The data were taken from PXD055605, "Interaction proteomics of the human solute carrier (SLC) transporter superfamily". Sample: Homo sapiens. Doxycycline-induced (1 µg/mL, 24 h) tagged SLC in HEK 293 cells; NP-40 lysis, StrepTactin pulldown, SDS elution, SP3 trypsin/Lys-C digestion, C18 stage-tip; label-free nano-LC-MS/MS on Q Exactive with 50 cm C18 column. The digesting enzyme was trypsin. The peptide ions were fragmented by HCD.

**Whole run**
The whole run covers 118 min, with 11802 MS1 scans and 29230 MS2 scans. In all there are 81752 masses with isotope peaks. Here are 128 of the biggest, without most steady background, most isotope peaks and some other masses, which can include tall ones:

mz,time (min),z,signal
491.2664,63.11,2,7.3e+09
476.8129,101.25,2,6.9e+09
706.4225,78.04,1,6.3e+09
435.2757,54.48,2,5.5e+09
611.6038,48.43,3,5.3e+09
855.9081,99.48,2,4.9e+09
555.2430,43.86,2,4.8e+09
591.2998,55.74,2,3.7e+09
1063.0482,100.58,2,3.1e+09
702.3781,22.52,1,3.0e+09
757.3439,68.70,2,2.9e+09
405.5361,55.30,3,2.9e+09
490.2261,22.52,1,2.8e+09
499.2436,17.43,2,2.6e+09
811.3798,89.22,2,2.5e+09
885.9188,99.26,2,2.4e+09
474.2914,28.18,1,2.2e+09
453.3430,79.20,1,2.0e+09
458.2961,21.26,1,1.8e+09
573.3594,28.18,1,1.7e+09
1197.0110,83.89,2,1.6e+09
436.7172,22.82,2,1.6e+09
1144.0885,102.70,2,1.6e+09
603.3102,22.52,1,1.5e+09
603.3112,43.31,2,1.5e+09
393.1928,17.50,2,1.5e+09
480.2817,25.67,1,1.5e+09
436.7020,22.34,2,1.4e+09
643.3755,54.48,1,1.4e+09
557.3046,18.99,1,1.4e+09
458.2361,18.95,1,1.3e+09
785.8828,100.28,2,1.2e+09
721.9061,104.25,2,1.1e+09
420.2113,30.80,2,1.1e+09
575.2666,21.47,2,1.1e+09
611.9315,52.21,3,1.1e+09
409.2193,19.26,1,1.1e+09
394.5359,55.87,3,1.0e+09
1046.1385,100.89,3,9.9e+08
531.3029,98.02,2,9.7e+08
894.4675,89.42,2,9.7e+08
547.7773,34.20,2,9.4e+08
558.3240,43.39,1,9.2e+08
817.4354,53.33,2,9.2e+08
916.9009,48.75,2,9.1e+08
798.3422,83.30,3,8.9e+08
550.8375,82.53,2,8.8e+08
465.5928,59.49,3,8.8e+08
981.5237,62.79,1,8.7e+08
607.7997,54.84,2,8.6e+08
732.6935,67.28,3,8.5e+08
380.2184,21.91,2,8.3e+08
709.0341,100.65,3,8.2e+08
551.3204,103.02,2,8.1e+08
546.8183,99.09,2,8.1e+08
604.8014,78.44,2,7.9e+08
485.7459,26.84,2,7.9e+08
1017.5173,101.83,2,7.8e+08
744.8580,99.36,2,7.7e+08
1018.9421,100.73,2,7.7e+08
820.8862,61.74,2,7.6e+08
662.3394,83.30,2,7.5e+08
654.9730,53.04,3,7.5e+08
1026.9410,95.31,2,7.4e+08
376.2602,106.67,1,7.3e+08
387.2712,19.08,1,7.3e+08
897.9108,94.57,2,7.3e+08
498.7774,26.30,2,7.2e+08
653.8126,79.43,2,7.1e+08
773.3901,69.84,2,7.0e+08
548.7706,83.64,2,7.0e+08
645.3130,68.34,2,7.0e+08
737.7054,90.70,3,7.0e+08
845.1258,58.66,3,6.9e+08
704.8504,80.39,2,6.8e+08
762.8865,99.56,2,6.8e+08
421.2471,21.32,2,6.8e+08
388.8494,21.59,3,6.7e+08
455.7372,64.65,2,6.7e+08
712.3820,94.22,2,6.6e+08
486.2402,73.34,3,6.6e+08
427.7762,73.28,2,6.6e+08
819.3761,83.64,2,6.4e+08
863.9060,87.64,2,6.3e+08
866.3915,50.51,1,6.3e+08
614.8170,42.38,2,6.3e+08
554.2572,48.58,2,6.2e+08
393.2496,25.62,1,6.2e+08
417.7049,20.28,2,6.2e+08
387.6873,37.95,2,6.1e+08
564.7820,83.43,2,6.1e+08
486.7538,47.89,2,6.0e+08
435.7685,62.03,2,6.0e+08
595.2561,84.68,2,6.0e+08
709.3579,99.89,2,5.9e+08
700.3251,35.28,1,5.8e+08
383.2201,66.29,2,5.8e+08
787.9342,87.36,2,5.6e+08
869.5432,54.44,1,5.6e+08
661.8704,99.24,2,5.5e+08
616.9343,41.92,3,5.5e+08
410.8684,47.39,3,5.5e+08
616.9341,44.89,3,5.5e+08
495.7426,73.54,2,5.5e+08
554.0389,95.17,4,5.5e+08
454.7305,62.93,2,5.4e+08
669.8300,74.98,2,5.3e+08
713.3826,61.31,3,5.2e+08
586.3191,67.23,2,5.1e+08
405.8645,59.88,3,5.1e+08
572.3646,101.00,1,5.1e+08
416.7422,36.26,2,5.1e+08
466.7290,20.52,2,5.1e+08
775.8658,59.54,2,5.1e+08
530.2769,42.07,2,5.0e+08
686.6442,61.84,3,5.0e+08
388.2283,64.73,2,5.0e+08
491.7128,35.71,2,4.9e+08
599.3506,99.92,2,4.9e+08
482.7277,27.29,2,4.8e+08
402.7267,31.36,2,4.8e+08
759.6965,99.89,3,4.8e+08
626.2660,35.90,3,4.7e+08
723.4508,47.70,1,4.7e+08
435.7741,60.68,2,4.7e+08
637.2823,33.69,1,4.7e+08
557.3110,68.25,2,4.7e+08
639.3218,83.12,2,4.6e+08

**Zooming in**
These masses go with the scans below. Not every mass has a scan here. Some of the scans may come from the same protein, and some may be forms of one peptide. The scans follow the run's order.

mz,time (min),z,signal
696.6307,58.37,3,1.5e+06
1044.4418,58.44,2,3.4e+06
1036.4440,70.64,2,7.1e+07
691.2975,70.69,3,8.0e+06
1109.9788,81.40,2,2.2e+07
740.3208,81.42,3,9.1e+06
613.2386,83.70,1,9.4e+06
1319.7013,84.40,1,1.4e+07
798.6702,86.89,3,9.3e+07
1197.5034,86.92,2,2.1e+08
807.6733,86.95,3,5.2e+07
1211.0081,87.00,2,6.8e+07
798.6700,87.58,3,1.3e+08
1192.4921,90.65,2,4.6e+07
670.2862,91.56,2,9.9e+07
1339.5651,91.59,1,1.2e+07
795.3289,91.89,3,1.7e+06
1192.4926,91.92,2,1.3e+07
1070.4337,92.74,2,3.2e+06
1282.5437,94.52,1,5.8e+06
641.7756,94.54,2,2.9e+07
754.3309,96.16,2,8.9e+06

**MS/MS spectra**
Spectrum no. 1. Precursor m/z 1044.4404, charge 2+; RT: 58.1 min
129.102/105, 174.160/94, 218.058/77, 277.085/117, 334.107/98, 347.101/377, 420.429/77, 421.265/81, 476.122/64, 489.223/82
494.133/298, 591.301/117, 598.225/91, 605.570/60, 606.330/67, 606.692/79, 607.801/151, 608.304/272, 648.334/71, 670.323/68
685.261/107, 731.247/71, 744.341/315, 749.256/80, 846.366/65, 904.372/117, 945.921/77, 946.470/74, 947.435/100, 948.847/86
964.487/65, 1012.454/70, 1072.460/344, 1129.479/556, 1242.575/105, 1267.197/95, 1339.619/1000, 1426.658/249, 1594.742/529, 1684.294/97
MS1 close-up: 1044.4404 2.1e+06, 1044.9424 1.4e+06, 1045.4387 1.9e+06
What each peak is:
mz,ion
489.223,y4
744.341,y7 +PSA
904.372,y8 +C[Carbamidomethyl]
1072.460,y10 +PA
1129.479,y11 +G
1242.575,y12 +L
1339.619,y13 +P
1426.658,y14 +S
1594.742,y16 +PA
218.058,b2 +C[Carbamidomethyl]G
347.101,b3 +E
494.133,b4 +M[Oxidation]
749.256,b7 +PAS
476.122,b4-H2O
598.225,b6-CH4SO
685.261,b7-CH4SO
731.247,b7-H2O
277.085,internal EM[Oxidation]
334.107,internal GEM[Oxidation]
ID: C[Carbamidomethyl]GEM[Oxidation]PASPLGPAC[Carbamidomethyl]PSAGC[Carbamidomethyl]PR (very strong, 99%)
From: Solute carrier family 15 member 3 (SLC15A3, Q8IY34)

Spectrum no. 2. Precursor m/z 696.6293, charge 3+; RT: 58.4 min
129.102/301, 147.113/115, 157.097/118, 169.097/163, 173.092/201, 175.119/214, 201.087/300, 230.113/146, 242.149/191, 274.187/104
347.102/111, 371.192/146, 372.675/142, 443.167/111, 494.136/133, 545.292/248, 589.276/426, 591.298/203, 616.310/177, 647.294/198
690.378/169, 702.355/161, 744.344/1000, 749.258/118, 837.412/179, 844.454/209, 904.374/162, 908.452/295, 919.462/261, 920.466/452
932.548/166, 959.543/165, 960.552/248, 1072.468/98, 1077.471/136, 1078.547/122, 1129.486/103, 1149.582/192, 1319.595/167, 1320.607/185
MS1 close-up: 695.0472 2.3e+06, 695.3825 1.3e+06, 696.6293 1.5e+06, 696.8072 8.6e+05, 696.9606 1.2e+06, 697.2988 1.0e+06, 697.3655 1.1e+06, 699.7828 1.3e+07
Same neutral mass as scan 1, in a different charge state and at about the same time. Shared peaks include that scan's b3, b4, b7, y7, y8, y10 and y11.
What each peak is:
mz,ion
175.119,y1 +R
647.294,y6
744.344,y7 +P
372.675,y7++
904.374,y8 +C[Carbamidomethyl]
1072.468,y10 +PA
1129.486,y11 +G
347.102,b3 +C[Carbamidomethyl]GE
494.136,b4 +M[Oxidation]
749.258,b7 +PAS
ID: C[Carbamidomethyl]GEM[Oxidation]PASPLGPAC[Carbamidomethyl]PSAGC[Carbamidomethyl]PR (strong, 90%)
From: Solute carrier family 15 member 3 (SLC15A3, Q8IY34)

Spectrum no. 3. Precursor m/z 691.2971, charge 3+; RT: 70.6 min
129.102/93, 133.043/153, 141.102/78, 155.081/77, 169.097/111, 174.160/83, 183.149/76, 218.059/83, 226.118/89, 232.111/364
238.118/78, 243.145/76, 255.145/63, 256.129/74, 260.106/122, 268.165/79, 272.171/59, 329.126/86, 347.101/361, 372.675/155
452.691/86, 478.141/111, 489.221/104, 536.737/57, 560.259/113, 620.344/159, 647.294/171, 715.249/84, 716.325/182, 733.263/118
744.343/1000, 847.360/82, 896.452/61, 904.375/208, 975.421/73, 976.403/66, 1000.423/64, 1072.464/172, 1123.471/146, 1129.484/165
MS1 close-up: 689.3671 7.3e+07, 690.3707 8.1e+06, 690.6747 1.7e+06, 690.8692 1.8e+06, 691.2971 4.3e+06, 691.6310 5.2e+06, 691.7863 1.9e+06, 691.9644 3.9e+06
Compared with scan 2, this peptide measures about 16.00 Da lighter. The peaks in common include scan 2's b3, y6, y7, y7++, y8, y10 and y11. Shifted by that mass: that scan's b4 to 478.141, b7 to 733.263.
What each peak is:
mz,ion
272.171,y2 +PR
489.221,y4 +GC[Carbamidomethyl]
560.259,y5 +A
647.294,y6 +S
744.343,y7 +P
372.675,y7++
904.375,y8 +C[Carbamidomethyl]
452.691,y8++
975.421,y9 +A
1072.464,y10 +P
536.737,y10++
1129.484,y11 +G
218.059,b2 +C[Carbamidomethyl]G
347.101,b3 +E
478.141,b4 +M
733.263,b7 +PAS
1000.423,b10 +PLG
255.145,y2-NH3
715.249,b7-H2O
133.043,a1
141.102,internal PA-CO
155.081,internal GP
169.097,internal PA
226.118,internal GPA
238.118,internal PAS-H2O
256.129,internal PAS
268.165,internal PLG
329.126,internal PAC[Carbamidomethyl]
ID: C[Carbamidomethyl]GEMPASPLGPAC[Carbamidomethyl]PSAGC[Carbamidomethyl]PR (very strong, 99%)
From: Solute carrier family 15 member 3 (SLC15A3, Q8IY34)

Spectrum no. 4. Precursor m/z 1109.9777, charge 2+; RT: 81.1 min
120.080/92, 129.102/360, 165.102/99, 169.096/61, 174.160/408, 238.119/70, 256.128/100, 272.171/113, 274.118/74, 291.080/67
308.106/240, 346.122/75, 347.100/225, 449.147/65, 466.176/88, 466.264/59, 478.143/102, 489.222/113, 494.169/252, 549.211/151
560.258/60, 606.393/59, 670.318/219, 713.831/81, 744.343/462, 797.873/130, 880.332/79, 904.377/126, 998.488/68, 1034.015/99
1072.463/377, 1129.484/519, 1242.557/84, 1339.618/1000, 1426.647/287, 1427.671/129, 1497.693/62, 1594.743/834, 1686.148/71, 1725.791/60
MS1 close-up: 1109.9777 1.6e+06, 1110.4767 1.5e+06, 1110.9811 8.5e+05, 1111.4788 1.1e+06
Relative to scan 3, the neutral mass is about 147.07 Da heavier. Shared peaks include scan 3's y2, y4, y5, y7, y8, y10 and y11. Moved by the same mass: scan 3's b3 to 494.169 (b4 here), b7 to 880.332 (b8 here).
What each peak is:
mz,ion
272.171,y2 +PR
489.222,y4 +GC[Carbamidomethyl]
560.258,y5 +A
744.343,y7 +PS
904.377,y8 +C[Carbamidomethyl]
1072.463,y10 +PA
1129.484,y11 +G
1242.557,y12 +L
1339.618,y13 +P
670.318,y13++
1426.647,y14 +S
713.831,y14++
1497.693,y15 +A
1594.743,y16 +P
797.873,y16++
1725.791,y17 +M
308.106,b2 +FC[Carbamidomethyl]
494.169,b4 +GE
880.332,b8
466.176,a4
169.096,internal PA
238.119,internal PAS-H2O
256.128,internal PAS
347.100,internal C[Carbamidomethyl]GE
466.264,internal PASPL
478.143,internal C[Carbamidomethyl]GEM
120.080,imm F
ID: FC[Carbamidomethyl]GEMPASPLGPAC[Carbamidomethyl]PSAGC[Carbamidomethyl]PR (very strong, 99%)
From: Solute carrier family 15 member 3 (SLC15A3, Q8IY34)

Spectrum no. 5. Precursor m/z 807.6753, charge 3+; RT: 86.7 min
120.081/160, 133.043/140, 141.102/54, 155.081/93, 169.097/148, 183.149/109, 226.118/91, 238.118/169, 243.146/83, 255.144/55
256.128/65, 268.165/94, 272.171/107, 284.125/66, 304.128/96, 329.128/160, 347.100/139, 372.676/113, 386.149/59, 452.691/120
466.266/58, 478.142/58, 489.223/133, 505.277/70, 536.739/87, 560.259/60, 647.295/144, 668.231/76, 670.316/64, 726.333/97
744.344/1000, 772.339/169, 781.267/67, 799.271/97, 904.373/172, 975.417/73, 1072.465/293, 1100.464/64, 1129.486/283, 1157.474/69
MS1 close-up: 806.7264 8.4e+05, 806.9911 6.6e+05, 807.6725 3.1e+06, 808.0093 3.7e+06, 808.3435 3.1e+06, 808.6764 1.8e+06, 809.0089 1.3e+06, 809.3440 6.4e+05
Against scan 4, this peptide measures about 202.06 Da heavier. Recurring here: that scan's y2, y4, y5, y7, y8, y10, y11 and y13++.
What each peak is:
mz,ion
272.171,y2 +PR
489.223,y4 +GC[Carbamidomethyl]
560.259,y5 +A
647.295,y6 +S
744.344,y7 +P
372.676,y7++
904.373,y8 +C[Carbamidomethyl]
452.691,y8++
975.417,y9 +A
1072.465,y10 +P
536.739,y10++
1129.486,y11 +G
670.316,y13++ +PL
668.231,b6
799.271,b7 +M
255.144,y2-NH3
726.333,y7-H2O
304.128,b3-H2O
781.267,b7-H2O
141.102,internal PA-CO
155.081,internal GP
169.097,internal PA
226.118,internal GPA
238.118,internal PSA-H2O
256.128,internal PSA
268.165,internal PLG
284.125,internal PAS[Formyl]
329.128,internal PAC[Carbamidomethyl]
347.100,internal C[Carbamidomethyl]GE
386.149,internal GPAC[Carbamidomethyl]
478.142,internal C[Carbamidomethyl]GEM
120.081,imm F
133.043,imm C(cam)
ID: SSFC[Carbamidomethyl]GEMPAS[Formyl]PLGPAC[Carbamidomethyl]PSAGC[Carbamidomethyl]PR (strong, 85%)
From: Solute carrier family 15 member 3 (SLC15A3, Q8IY34)

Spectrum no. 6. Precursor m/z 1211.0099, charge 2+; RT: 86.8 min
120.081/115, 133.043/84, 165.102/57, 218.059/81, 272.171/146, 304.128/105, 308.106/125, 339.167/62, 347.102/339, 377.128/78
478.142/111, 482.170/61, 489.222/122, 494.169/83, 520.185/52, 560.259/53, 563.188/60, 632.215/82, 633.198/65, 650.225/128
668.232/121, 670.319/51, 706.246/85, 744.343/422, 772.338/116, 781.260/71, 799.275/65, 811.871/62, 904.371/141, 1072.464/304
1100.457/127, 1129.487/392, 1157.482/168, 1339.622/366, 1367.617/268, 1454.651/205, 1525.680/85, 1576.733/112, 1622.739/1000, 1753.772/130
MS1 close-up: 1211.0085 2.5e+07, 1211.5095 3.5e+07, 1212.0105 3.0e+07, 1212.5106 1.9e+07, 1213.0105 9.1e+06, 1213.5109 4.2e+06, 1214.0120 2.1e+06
The same neutral mass as scan 5, at another charge and at about the same time. Shared peaks include that scan's y2, y4, y5, y7, y8, y10, y11 and y13++.
What each peak is:
mz,ion
272.171,y2 +PR
489.222,y4 +GC[Carbamidomethyl]
560.259,y5 +A
744.343,y7 +PS
904.371,y8 +C[Carbamidomethyl]
1072.464,y10 +PA
1129.487,y11 +G
1339.622,y13 +PL
670.319,y13++
1454.651,y14 +S[Formyl]
1525.680,y15 +A
1622.739,y16 +P
811.871,y16++
1753.772,y17 +M
482.170,b4
668.232,b6 +GE
799.275,b7 +M
304.128,b3-H2O
650.225,b6-H2O
781.260,b7-H2O
218.059,internal C[Carbamidomethyl]G
308.106,internal FC[Carbamidomethyl]
347.102,internal C[Carbamidomethyl]GE
478.142,internal C[Carbamidomethyl]GEM
494.169,internal FC[Carbamidomethyl]GE
120.081,imm F
133.043,imm C(cam)
ID: SSFC[Carbamidomethyl]GEMPAS[Formyl]PLGPAC[Carbamidomethyl]PSAGC[Carbamidomethyl]PR (strong, 90%)
From: Solute carrier family 15 member 3 (SLC15A3, Q8IY34)

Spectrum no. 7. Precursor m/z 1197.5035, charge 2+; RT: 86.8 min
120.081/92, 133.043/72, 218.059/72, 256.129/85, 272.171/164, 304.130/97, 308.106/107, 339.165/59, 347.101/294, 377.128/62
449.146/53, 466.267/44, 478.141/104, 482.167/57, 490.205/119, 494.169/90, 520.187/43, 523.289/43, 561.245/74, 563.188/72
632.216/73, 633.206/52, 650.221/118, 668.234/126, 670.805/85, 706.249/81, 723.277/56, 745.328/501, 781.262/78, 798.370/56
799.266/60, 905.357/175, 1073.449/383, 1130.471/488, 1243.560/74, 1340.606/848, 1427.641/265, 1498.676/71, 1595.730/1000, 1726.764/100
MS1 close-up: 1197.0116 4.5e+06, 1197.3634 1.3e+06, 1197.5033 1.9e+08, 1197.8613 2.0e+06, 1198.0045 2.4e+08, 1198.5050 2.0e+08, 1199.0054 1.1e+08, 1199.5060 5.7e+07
What each peak is: none
ID: none found

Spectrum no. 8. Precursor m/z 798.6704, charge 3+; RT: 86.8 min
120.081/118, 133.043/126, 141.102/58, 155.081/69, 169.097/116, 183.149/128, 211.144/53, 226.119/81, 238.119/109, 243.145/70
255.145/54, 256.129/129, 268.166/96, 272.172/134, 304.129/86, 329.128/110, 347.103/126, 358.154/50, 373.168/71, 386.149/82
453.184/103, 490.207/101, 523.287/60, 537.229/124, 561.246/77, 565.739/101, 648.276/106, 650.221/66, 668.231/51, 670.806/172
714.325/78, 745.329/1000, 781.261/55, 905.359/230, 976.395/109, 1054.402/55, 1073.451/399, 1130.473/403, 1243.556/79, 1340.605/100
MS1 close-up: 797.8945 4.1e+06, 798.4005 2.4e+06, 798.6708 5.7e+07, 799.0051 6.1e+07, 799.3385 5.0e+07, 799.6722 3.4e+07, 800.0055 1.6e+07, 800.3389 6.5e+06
What each peak is: none
ID: unidentified

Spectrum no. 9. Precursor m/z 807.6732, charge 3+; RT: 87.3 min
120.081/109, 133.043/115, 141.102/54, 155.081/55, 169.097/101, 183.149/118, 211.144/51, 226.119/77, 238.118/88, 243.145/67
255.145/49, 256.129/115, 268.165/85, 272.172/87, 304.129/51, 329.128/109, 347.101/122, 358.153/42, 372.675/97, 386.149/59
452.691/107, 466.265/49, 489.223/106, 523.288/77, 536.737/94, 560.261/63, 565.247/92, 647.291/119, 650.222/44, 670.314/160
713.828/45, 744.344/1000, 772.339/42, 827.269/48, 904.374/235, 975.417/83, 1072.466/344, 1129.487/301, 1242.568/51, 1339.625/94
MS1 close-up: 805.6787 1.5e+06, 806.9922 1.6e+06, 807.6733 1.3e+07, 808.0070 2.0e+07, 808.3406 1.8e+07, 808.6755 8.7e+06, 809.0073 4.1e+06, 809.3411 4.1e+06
What each peak is:
mz,ion
272.172,y2 +PR
489.223,y4 +GC[Carbamidomethyl]
560.261,y5 +A
647.291,y6 +S
744.344,y7 +P
372.675,y7++
904.374,y8 +C[Carbamidomethyl]
452.691,y8++
975.417,y9 +A
1072.466,y10 +P
536.737,y10++
1129.487,y11 +G
565.247,y11++
1242.568,y12 +L
1339.625,y13 +P
670.314,y13++
713.828,y14++ +S
827.269,b7
255.145,y2-NH3
141.102,internal PA-CO
155.081,internal GP
169.097,internal PA
183.149,internal PL-CO
211.144,internal PL
226.119,internal GPA
238.118,internal PAS-H2O
256.129,internal PAS
268.165,internal PLG
329.128,internal PAC[Carbamidomethyl]
347.101,internal C[Carbamidomethyl]GE
386.149,internal GPAC[Carbamidomethyl]
466.265,internal PASPL
523.288,internal PASPLG
120.081,imm F
133.043,imm C(cam)
ID: [Formyl]-SSFC[Carbamidomethyl]GEMPASPLGPAC[Carbamidomethyl]PSAGC[Carbamidomethyl]PR (very weak, 15%); SSFC[Carbamidomethyl]GEMPAS[Formyl]PLGPAC[Carbamidomethyl]PSAGC[Carbamidomethyl]PR (very weak, 15%); S[Formyl]SFC[Carbamidomethyl]GEMPASPLGPAC[Carbamidomethyl]PSAGC[Carbamidomethyl]PR (very weak, 5%); SS[Formyl]FC[Carbamidomethyl]GEMPASPLGPAC[Carbamidomethyl]PSAGC[Carbamidomethyl]PR (very weak, 5%)
From: Solute carrier family 15 member 3 (SLC15A3, Q8IY34), if the peptide is right

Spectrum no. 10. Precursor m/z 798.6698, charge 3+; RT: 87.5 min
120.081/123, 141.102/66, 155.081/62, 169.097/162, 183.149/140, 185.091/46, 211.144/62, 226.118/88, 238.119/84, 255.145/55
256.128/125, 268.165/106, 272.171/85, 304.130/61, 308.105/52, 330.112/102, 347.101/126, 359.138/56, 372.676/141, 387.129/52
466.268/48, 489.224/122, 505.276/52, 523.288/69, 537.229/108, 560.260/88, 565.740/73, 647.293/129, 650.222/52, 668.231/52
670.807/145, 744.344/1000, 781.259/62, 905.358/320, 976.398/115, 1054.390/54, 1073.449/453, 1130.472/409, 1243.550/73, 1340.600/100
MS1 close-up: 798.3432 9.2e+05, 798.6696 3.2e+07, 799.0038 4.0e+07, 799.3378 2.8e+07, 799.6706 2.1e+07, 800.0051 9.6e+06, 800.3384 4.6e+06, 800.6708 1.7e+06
What each peak is: none
ID: unknown

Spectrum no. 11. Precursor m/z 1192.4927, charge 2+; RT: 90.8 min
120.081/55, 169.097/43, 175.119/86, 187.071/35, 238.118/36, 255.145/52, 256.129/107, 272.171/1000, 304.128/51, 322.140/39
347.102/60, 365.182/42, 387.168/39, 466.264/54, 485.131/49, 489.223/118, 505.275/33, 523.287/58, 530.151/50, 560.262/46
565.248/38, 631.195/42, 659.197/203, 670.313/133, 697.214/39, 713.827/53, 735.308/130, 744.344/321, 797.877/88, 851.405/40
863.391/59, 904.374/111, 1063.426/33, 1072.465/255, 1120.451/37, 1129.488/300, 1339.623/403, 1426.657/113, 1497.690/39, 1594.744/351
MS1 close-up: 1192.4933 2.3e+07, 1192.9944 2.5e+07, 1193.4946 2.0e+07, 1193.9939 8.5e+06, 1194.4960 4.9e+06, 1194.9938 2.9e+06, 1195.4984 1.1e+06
Compared with scan 5, this peptide measures about 37.03 Da lighter. Recurring here: scan 5's y2, y4, y5, y7, y8, y10, y11 and y13++.
What each peak is:
mz,ion
175.119,y1 +R
272.171,y2 +P
489.223,y4 +GC[Carbamidomethyl]
560.262,y5 +A
744.344,y7 +PS
904.374,y8 +C[Carbamidomethyl]
1072.465,y10 +PA
1129.488,y11 +G
565.248,y11++
1339.623,y13 +PL
670.313,y13++
1426.657,y14 +S
713.827,y14++
1497.690,y15 +A
1594.744,y16 +P
797.877,y16++
863.391,y17++ +M
322.140,b3 +SSF
530.151,b5 +C[Trioxidation]G
659.197,b6 +E
255.145,y2-NH3
304.128,b3-H2O
169.097,internal PA
187.071,internal GE
238.118,internal PAS-H2O
256.129,internal PAS
387.168,internal MPAS
466.264,internal PASPL
485.131,internal FC[Trioxidation]GE
523.287,internal PASPLG
120.081,imm F
ID: SSFC[Trioxidation]GEMPASPLGPAC[Carbamidomethyl]PSAGC[Carbamidomethyl]PR (strong, 90%)
From: Solute carrier family 15 member 3 (SLC15A3, Q8IY34)

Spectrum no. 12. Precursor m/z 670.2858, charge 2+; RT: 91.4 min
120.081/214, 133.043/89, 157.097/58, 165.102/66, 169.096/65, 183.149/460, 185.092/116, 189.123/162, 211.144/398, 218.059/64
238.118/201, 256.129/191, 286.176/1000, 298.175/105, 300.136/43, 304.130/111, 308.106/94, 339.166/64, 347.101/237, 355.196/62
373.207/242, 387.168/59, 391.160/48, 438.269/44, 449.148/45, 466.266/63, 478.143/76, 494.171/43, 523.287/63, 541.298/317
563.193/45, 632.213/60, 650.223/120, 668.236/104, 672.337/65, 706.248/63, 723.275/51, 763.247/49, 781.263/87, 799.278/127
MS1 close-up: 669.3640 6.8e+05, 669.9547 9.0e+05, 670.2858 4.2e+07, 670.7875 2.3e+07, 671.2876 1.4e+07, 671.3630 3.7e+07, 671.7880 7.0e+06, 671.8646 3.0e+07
Compared with scan 6, the neutral mass is about 1081.45 Da lighter. Shared peaks include scan 6's b6 and b7. Moved by the same mass: that scan's y14 to 373.207 (y4 here), y16 to 541.298 (y6 here), y17 to 672.337 (y7 here).
What each peak is:
mz,ion
189.123,y2 +LG
286.176,y3 +P
373.207,y4 +S
541.298,y6 +PA
672.337,y7 +M
668.236,b6
799.278,b7 +M
355.196,y4-H2O
523.287,y6-H2O
304.130,b3-H2O
650.223,b6-H2O
781.263,b7-H2O
157.097,internal SP-CO
169.096,internal PA
183.149,internal PL-CO
185.092,internal SP
211.144,internal PL
218.059,internal C[Carbamidomethyl]G
238.118,internal PAS-H2O
256.129,internal PAS
298.175,internal SPL
300.136,internal MPA
308.106,internal FC[Carbamidomethyl]
347.101,internal C[Carbamidomethyl]GE
387.168,internal MPAS
466.266,internal PASPL
478.143,internal C[Carbamidomethyl]GEM
494.171,internal FC[Carbamidomethyl]GE
120.081,imm F
133.043,imm C(cam)
ID: SSFC[Carbamidomethyl]GEMPASPLG (strong, 90%)
From: Solute carrier family 15 member 3 (SLC15A3, Q8IY34)

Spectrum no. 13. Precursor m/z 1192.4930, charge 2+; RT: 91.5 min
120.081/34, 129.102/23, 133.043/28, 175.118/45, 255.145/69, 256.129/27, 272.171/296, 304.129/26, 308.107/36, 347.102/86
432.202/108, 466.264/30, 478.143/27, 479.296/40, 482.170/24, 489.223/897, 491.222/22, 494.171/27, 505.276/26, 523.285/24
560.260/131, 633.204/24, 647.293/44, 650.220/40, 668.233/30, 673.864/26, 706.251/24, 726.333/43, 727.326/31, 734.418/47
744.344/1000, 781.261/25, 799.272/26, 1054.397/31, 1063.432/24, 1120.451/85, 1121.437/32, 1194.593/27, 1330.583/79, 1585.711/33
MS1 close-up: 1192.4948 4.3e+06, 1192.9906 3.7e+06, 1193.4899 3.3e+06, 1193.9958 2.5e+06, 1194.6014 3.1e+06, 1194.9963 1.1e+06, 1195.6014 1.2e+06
Same precursor as scan 11. A modification may sit on another residue here, which would move the fragments between the two sites. Recurring here: that scan's y1, y2, y4, y5 and y7.
What each peak is:
mz,ion
175.118,y1 +R
272.171,y2 +P
432.202,y3 +C[Carbamidomethyl]
489.223,y4 +G
560.260,y5 +A
647.293,y6 +S
744.344,y7 +P
1063.432,y10 +PAC[Trioxidation]
1120.451,y11 +G
1330.583,y13 +PL
1585.711,y16 +PAS
482.170,b4
668.233,b6 +GE
799.272,b7 +M
1054.397,b10 +PAS
255.145,y2-NH3
726.333,y7-H2O
304.129,b3-H2O
650.220,b6-H2O
781.261,b7-H2O
256.129,internal PAS
308.107,internal FC[Carbamidomethyl]
347.102,internal C[Carbamidomethyl]GE
466.264,internal PASPL
478.143,internal C[Carbamidomethyl]GEM
494.171,internal FC[Carbamidomethyl]GE
523.285,internal PASPLG
120.081,imm F
133.043,imm C(cam)
ID: SSFC[Carbamidomethyl]GEMPASPLGPAC[Trioxidation]PSAGC[Carbamidomethyl]PR (strong, 85%)
From: Solute carrier family 15 member 3 (SLC15A3, Q8IY34)

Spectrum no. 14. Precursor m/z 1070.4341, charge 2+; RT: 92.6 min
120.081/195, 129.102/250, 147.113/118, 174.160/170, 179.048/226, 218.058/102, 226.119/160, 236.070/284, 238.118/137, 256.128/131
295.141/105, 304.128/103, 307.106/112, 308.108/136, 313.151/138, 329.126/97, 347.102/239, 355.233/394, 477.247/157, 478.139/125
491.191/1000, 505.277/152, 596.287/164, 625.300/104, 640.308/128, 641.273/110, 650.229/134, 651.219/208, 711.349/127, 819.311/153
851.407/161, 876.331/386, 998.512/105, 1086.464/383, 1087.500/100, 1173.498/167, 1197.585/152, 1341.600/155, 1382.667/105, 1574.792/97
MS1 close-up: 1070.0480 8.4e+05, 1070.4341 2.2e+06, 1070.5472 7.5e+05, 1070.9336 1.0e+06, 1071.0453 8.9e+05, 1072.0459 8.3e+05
Relative to scan 12, the neutral mass is about 800.30 Da heavier. Moved by the same mass: that scan's y3 to 1086.464 (y11 here), y4 to 1173.498 (y12 here), y6 to 1341.600 (y14 here).
What each peak is:
mz,ion
179.048,y1 +C[Carbamidomethyl]
236.070,y2 +G
307.106,y3 +A
491.191,y5 +PS
651.219,y6 +C[Carbamidomethyl]
819.311,y8 +PA
876.331,y9 +G
1086.464,y11 +PL
1173.498,y12 +S
1341.600,y14 +PA
218.058,y2-H2O
304.128,b3-H2O
650.229,b6-H2O
226.119,internal GPA
238.118,internal PAS-H2O
256.128,internal PAS
308.108,internal FC[Carbamidomethyl]
313.151,internal PSAG
329.126,internal PAC[Carbamidomethyl]
347.102,internal C[Carbamidomethyl]GE
478.139,internal C[Carbamidomethyl]GEM
596.287,internal PLGPAC[Carbamidomethyl]
120.081,imm F
ID: SSFC[Carbamidomethyl]GEMPASPLGPAC[Carbamidomethyl]PSAGC[Carbamidomethyl] (very strong, 99%)
From: Solute carrier family 15 member 3 (SLC15A3, Q8IY34)

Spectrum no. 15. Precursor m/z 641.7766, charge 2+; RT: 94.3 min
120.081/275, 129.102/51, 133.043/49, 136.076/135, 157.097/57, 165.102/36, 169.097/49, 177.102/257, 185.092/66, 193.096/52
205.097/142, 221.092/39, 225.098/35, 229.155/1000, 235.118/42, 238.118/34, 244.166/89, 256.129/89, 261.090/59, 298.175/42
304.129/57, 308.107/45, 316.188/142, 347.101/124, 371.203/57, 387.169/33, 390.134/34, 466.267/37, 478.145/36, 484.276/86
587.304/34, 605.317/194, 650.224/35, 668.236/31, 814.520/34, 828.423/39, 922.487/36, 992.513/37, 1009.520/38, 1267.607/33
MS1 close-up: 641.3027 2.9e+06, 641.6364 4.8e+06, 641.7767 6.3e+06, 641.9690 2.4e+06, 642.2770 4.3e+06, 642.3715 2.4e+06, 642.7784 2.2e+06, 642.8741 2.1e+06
Compared with scan 12, the neutral mass is about 57.02 Da lighter. Shared peaks include scan 12's b6. Moved by the same mass: that scan's y3 to 229.155 (y2 here), y4 to 316.188 (y3 here), y6 to 484.276 (y5 here).
What each peak is:
mz,ion
229.155,y2 +PL
316.188,y3 +S
484.276,y5 +PA
668.236,b6
298.175,y3-H2O
466.267,y5-H2O
304.129,b3-H2O
650.224,b6-H2O
157.097,internal SP-CO
169.097,internal PA
185.092,internal SP
238.118,internal PAS-H2O
256.129,internal PAS
261.090,internal EM
308.107,internal FC[Carbamidomethyl]
347.101,internal C[Carbamidomethyl]GE
387.169,internal MPAS
478.145,internal C[Carbamidomethyl]GEM
120.081,imm F
133.043,imm C(cam)
ID: SSFC[Carbamidomethyl]GEMPASPL (strong, 90%)
From: Solute carrier family 15 member 3 (SLC15A3, Q8IY34)

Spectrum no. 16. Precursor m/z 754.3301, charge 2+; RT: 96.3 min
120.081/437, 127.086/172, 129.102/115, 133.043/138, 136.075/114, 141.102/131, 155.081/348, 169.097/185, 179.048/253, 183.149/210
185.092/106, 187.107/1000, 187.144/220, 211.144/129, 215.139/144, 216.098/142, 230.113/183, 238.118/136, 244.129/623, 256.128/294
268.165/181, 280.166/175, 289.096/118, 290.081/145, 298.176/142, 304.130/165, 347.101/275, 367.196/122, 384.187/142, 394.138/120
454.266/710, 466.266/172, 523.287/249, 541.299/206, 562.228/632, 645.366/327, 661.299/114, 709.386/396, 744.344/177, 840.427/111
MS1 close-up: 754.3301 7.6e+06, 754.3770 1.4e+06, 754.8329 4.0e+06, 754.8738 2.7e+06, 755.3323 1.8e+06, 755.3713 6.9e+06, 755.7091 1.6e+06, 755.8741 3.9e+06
Against scan 12, the neutral mass is about 168.09 Da heavier. Moved by the same mass: scan 12's y3 to 454.266 (y5 here), y4 to 541.299 (y6 here), y6 to 709.386 (y8 here), y7 to 840.427 (y9 here).
What each peak is:
mz,ion
187.107,y2 +PA
244.129,y3 +G
454.266,y5 +PL
541.299,y6 +S
709.386,y8 +PA
840.427,y9 +M
169.097,y2-H2O
523.287,y6-H2O
304.130,b3-H2O
238.118,internal PAS-H2O
256.128,internal PAS
268.165,internal PLG
280.166,internal SPL-H2O
298.176,internal SPL
347.101,internal C[Carbamidomethyl]GE
466.266,internal PASPL
120.081,imm F
133.043,imm C(cam)
ID: SSFC[Carbamidomethyl]GEMPASPLGPA (strong, 90%)
From: Solute carrier family 15 member 3 (SLC15A3, Q8IY34)

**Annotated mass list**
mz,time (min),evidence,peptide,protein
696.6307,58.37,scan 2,C[Carbamidomethyl]GEM[Oxidation]PASPLGPAC[Carbamidomethyl]PSAGC[Carbamidomethyl]PR,SLC15A3
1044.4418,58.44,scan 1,C[Carbamidomethyl]GEM[Oxidation]PASPLGPAC[Carbamidomethyl]PSAGC[Carbamidomethyl]PR,SLC15A3
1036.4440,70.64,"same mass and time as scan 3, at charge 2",C[Carbamidomethyl]GEMPASPLGPAC[Carbamidomethyl]PSAGC[Carbamidomethyl]PR,SLC15A3
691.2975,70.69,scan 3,C[Carbamidomethyl]GEMPASPLGPAC[Carbamidomethyl]PSAGC[Carbamidomethyl]PR,SLC15A3
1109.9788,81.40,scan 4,FC[Carbamidomethyl]GEMPASPLGPAC[Carbamidomethyl]PSAGC[Carbamidomethyl]PR,SLC15A3
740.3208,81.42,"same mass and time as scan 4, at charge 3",FC[Carbamidomethyl]GEMPASPLGPAC[Carbamidomethyl]PSAGC[Carbamidomethyl]PR,SLC15A3
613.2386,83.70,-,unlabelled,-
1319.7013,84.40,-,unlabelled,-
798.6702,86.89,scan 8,unlabelled,-
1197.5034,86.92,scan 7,unlabelled,-
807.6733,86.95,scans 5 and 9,SSFC[Carbamidomethyl]GEMPAS[Formyl]PLGPAC[Carbamidomethyl]PSAGC[Carbamidomethyl]PR,SLC15A3
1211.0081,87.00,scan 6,SSFC[Carbamidomethyl]GEMPAS[Formyl]PLGPAC[Carbamidomethyl]PSAGC[Carbamidomethyl]PR,SLC15A3
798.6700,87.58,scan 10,unlabelled,-
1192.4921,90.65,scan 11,SSFC[Trioxidation]GEMPASPLGPAC[Carbamidomethyl]PSAGC[Carbamidomethyl]PR,SLC15A3
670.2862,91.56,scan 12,SSFC[Carbamidomethyl]GEMPASPLG,SLC15A3
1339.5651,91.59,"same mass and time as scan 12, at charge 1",SSFC[Carbamidomethyl]GEMPASPLG,SLC15A3
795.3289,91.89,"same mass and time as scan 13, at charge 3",SSFC[Carbamidomethyl]GEMPASPLGPAC[Trioxidation]PSAGC[Carbamidomethyl]PR,SLC15A3
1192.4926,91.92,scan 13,SSFC[Carbamidomethyl]GEMPASPLGPAC[Trioxidation]PSAGC[Carbamidomethyl]PR,SLC15A3
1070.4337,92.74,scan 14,SSFC[Carbamidomethyl]GEMPASPLGPAC[Carbamidomethyl]PSAGC[Carbamidomethyl],SLC15A3
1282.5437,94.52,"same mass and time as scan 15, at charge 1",SSFC[Carbamidomethyl]GEMPASPL,SLC15A3
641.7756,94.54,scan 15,SSFC[Carbamidomethyl]GEMPASPL,SLC15A3
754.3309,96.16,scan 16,SSFC[Carbamidomethyl]GEMPASPLGPA,SLC15A3

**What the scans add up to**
- Scans 1, 2, 3, 4, 5, 6, 11, 12, 13, 14, 15 and 16: 7 peptides of Solute carrier family 15 member 3 (SLC15A3, Q8IY34). These scans cover residues 128-150 of its 581 residues. Scan 9 may belong here too.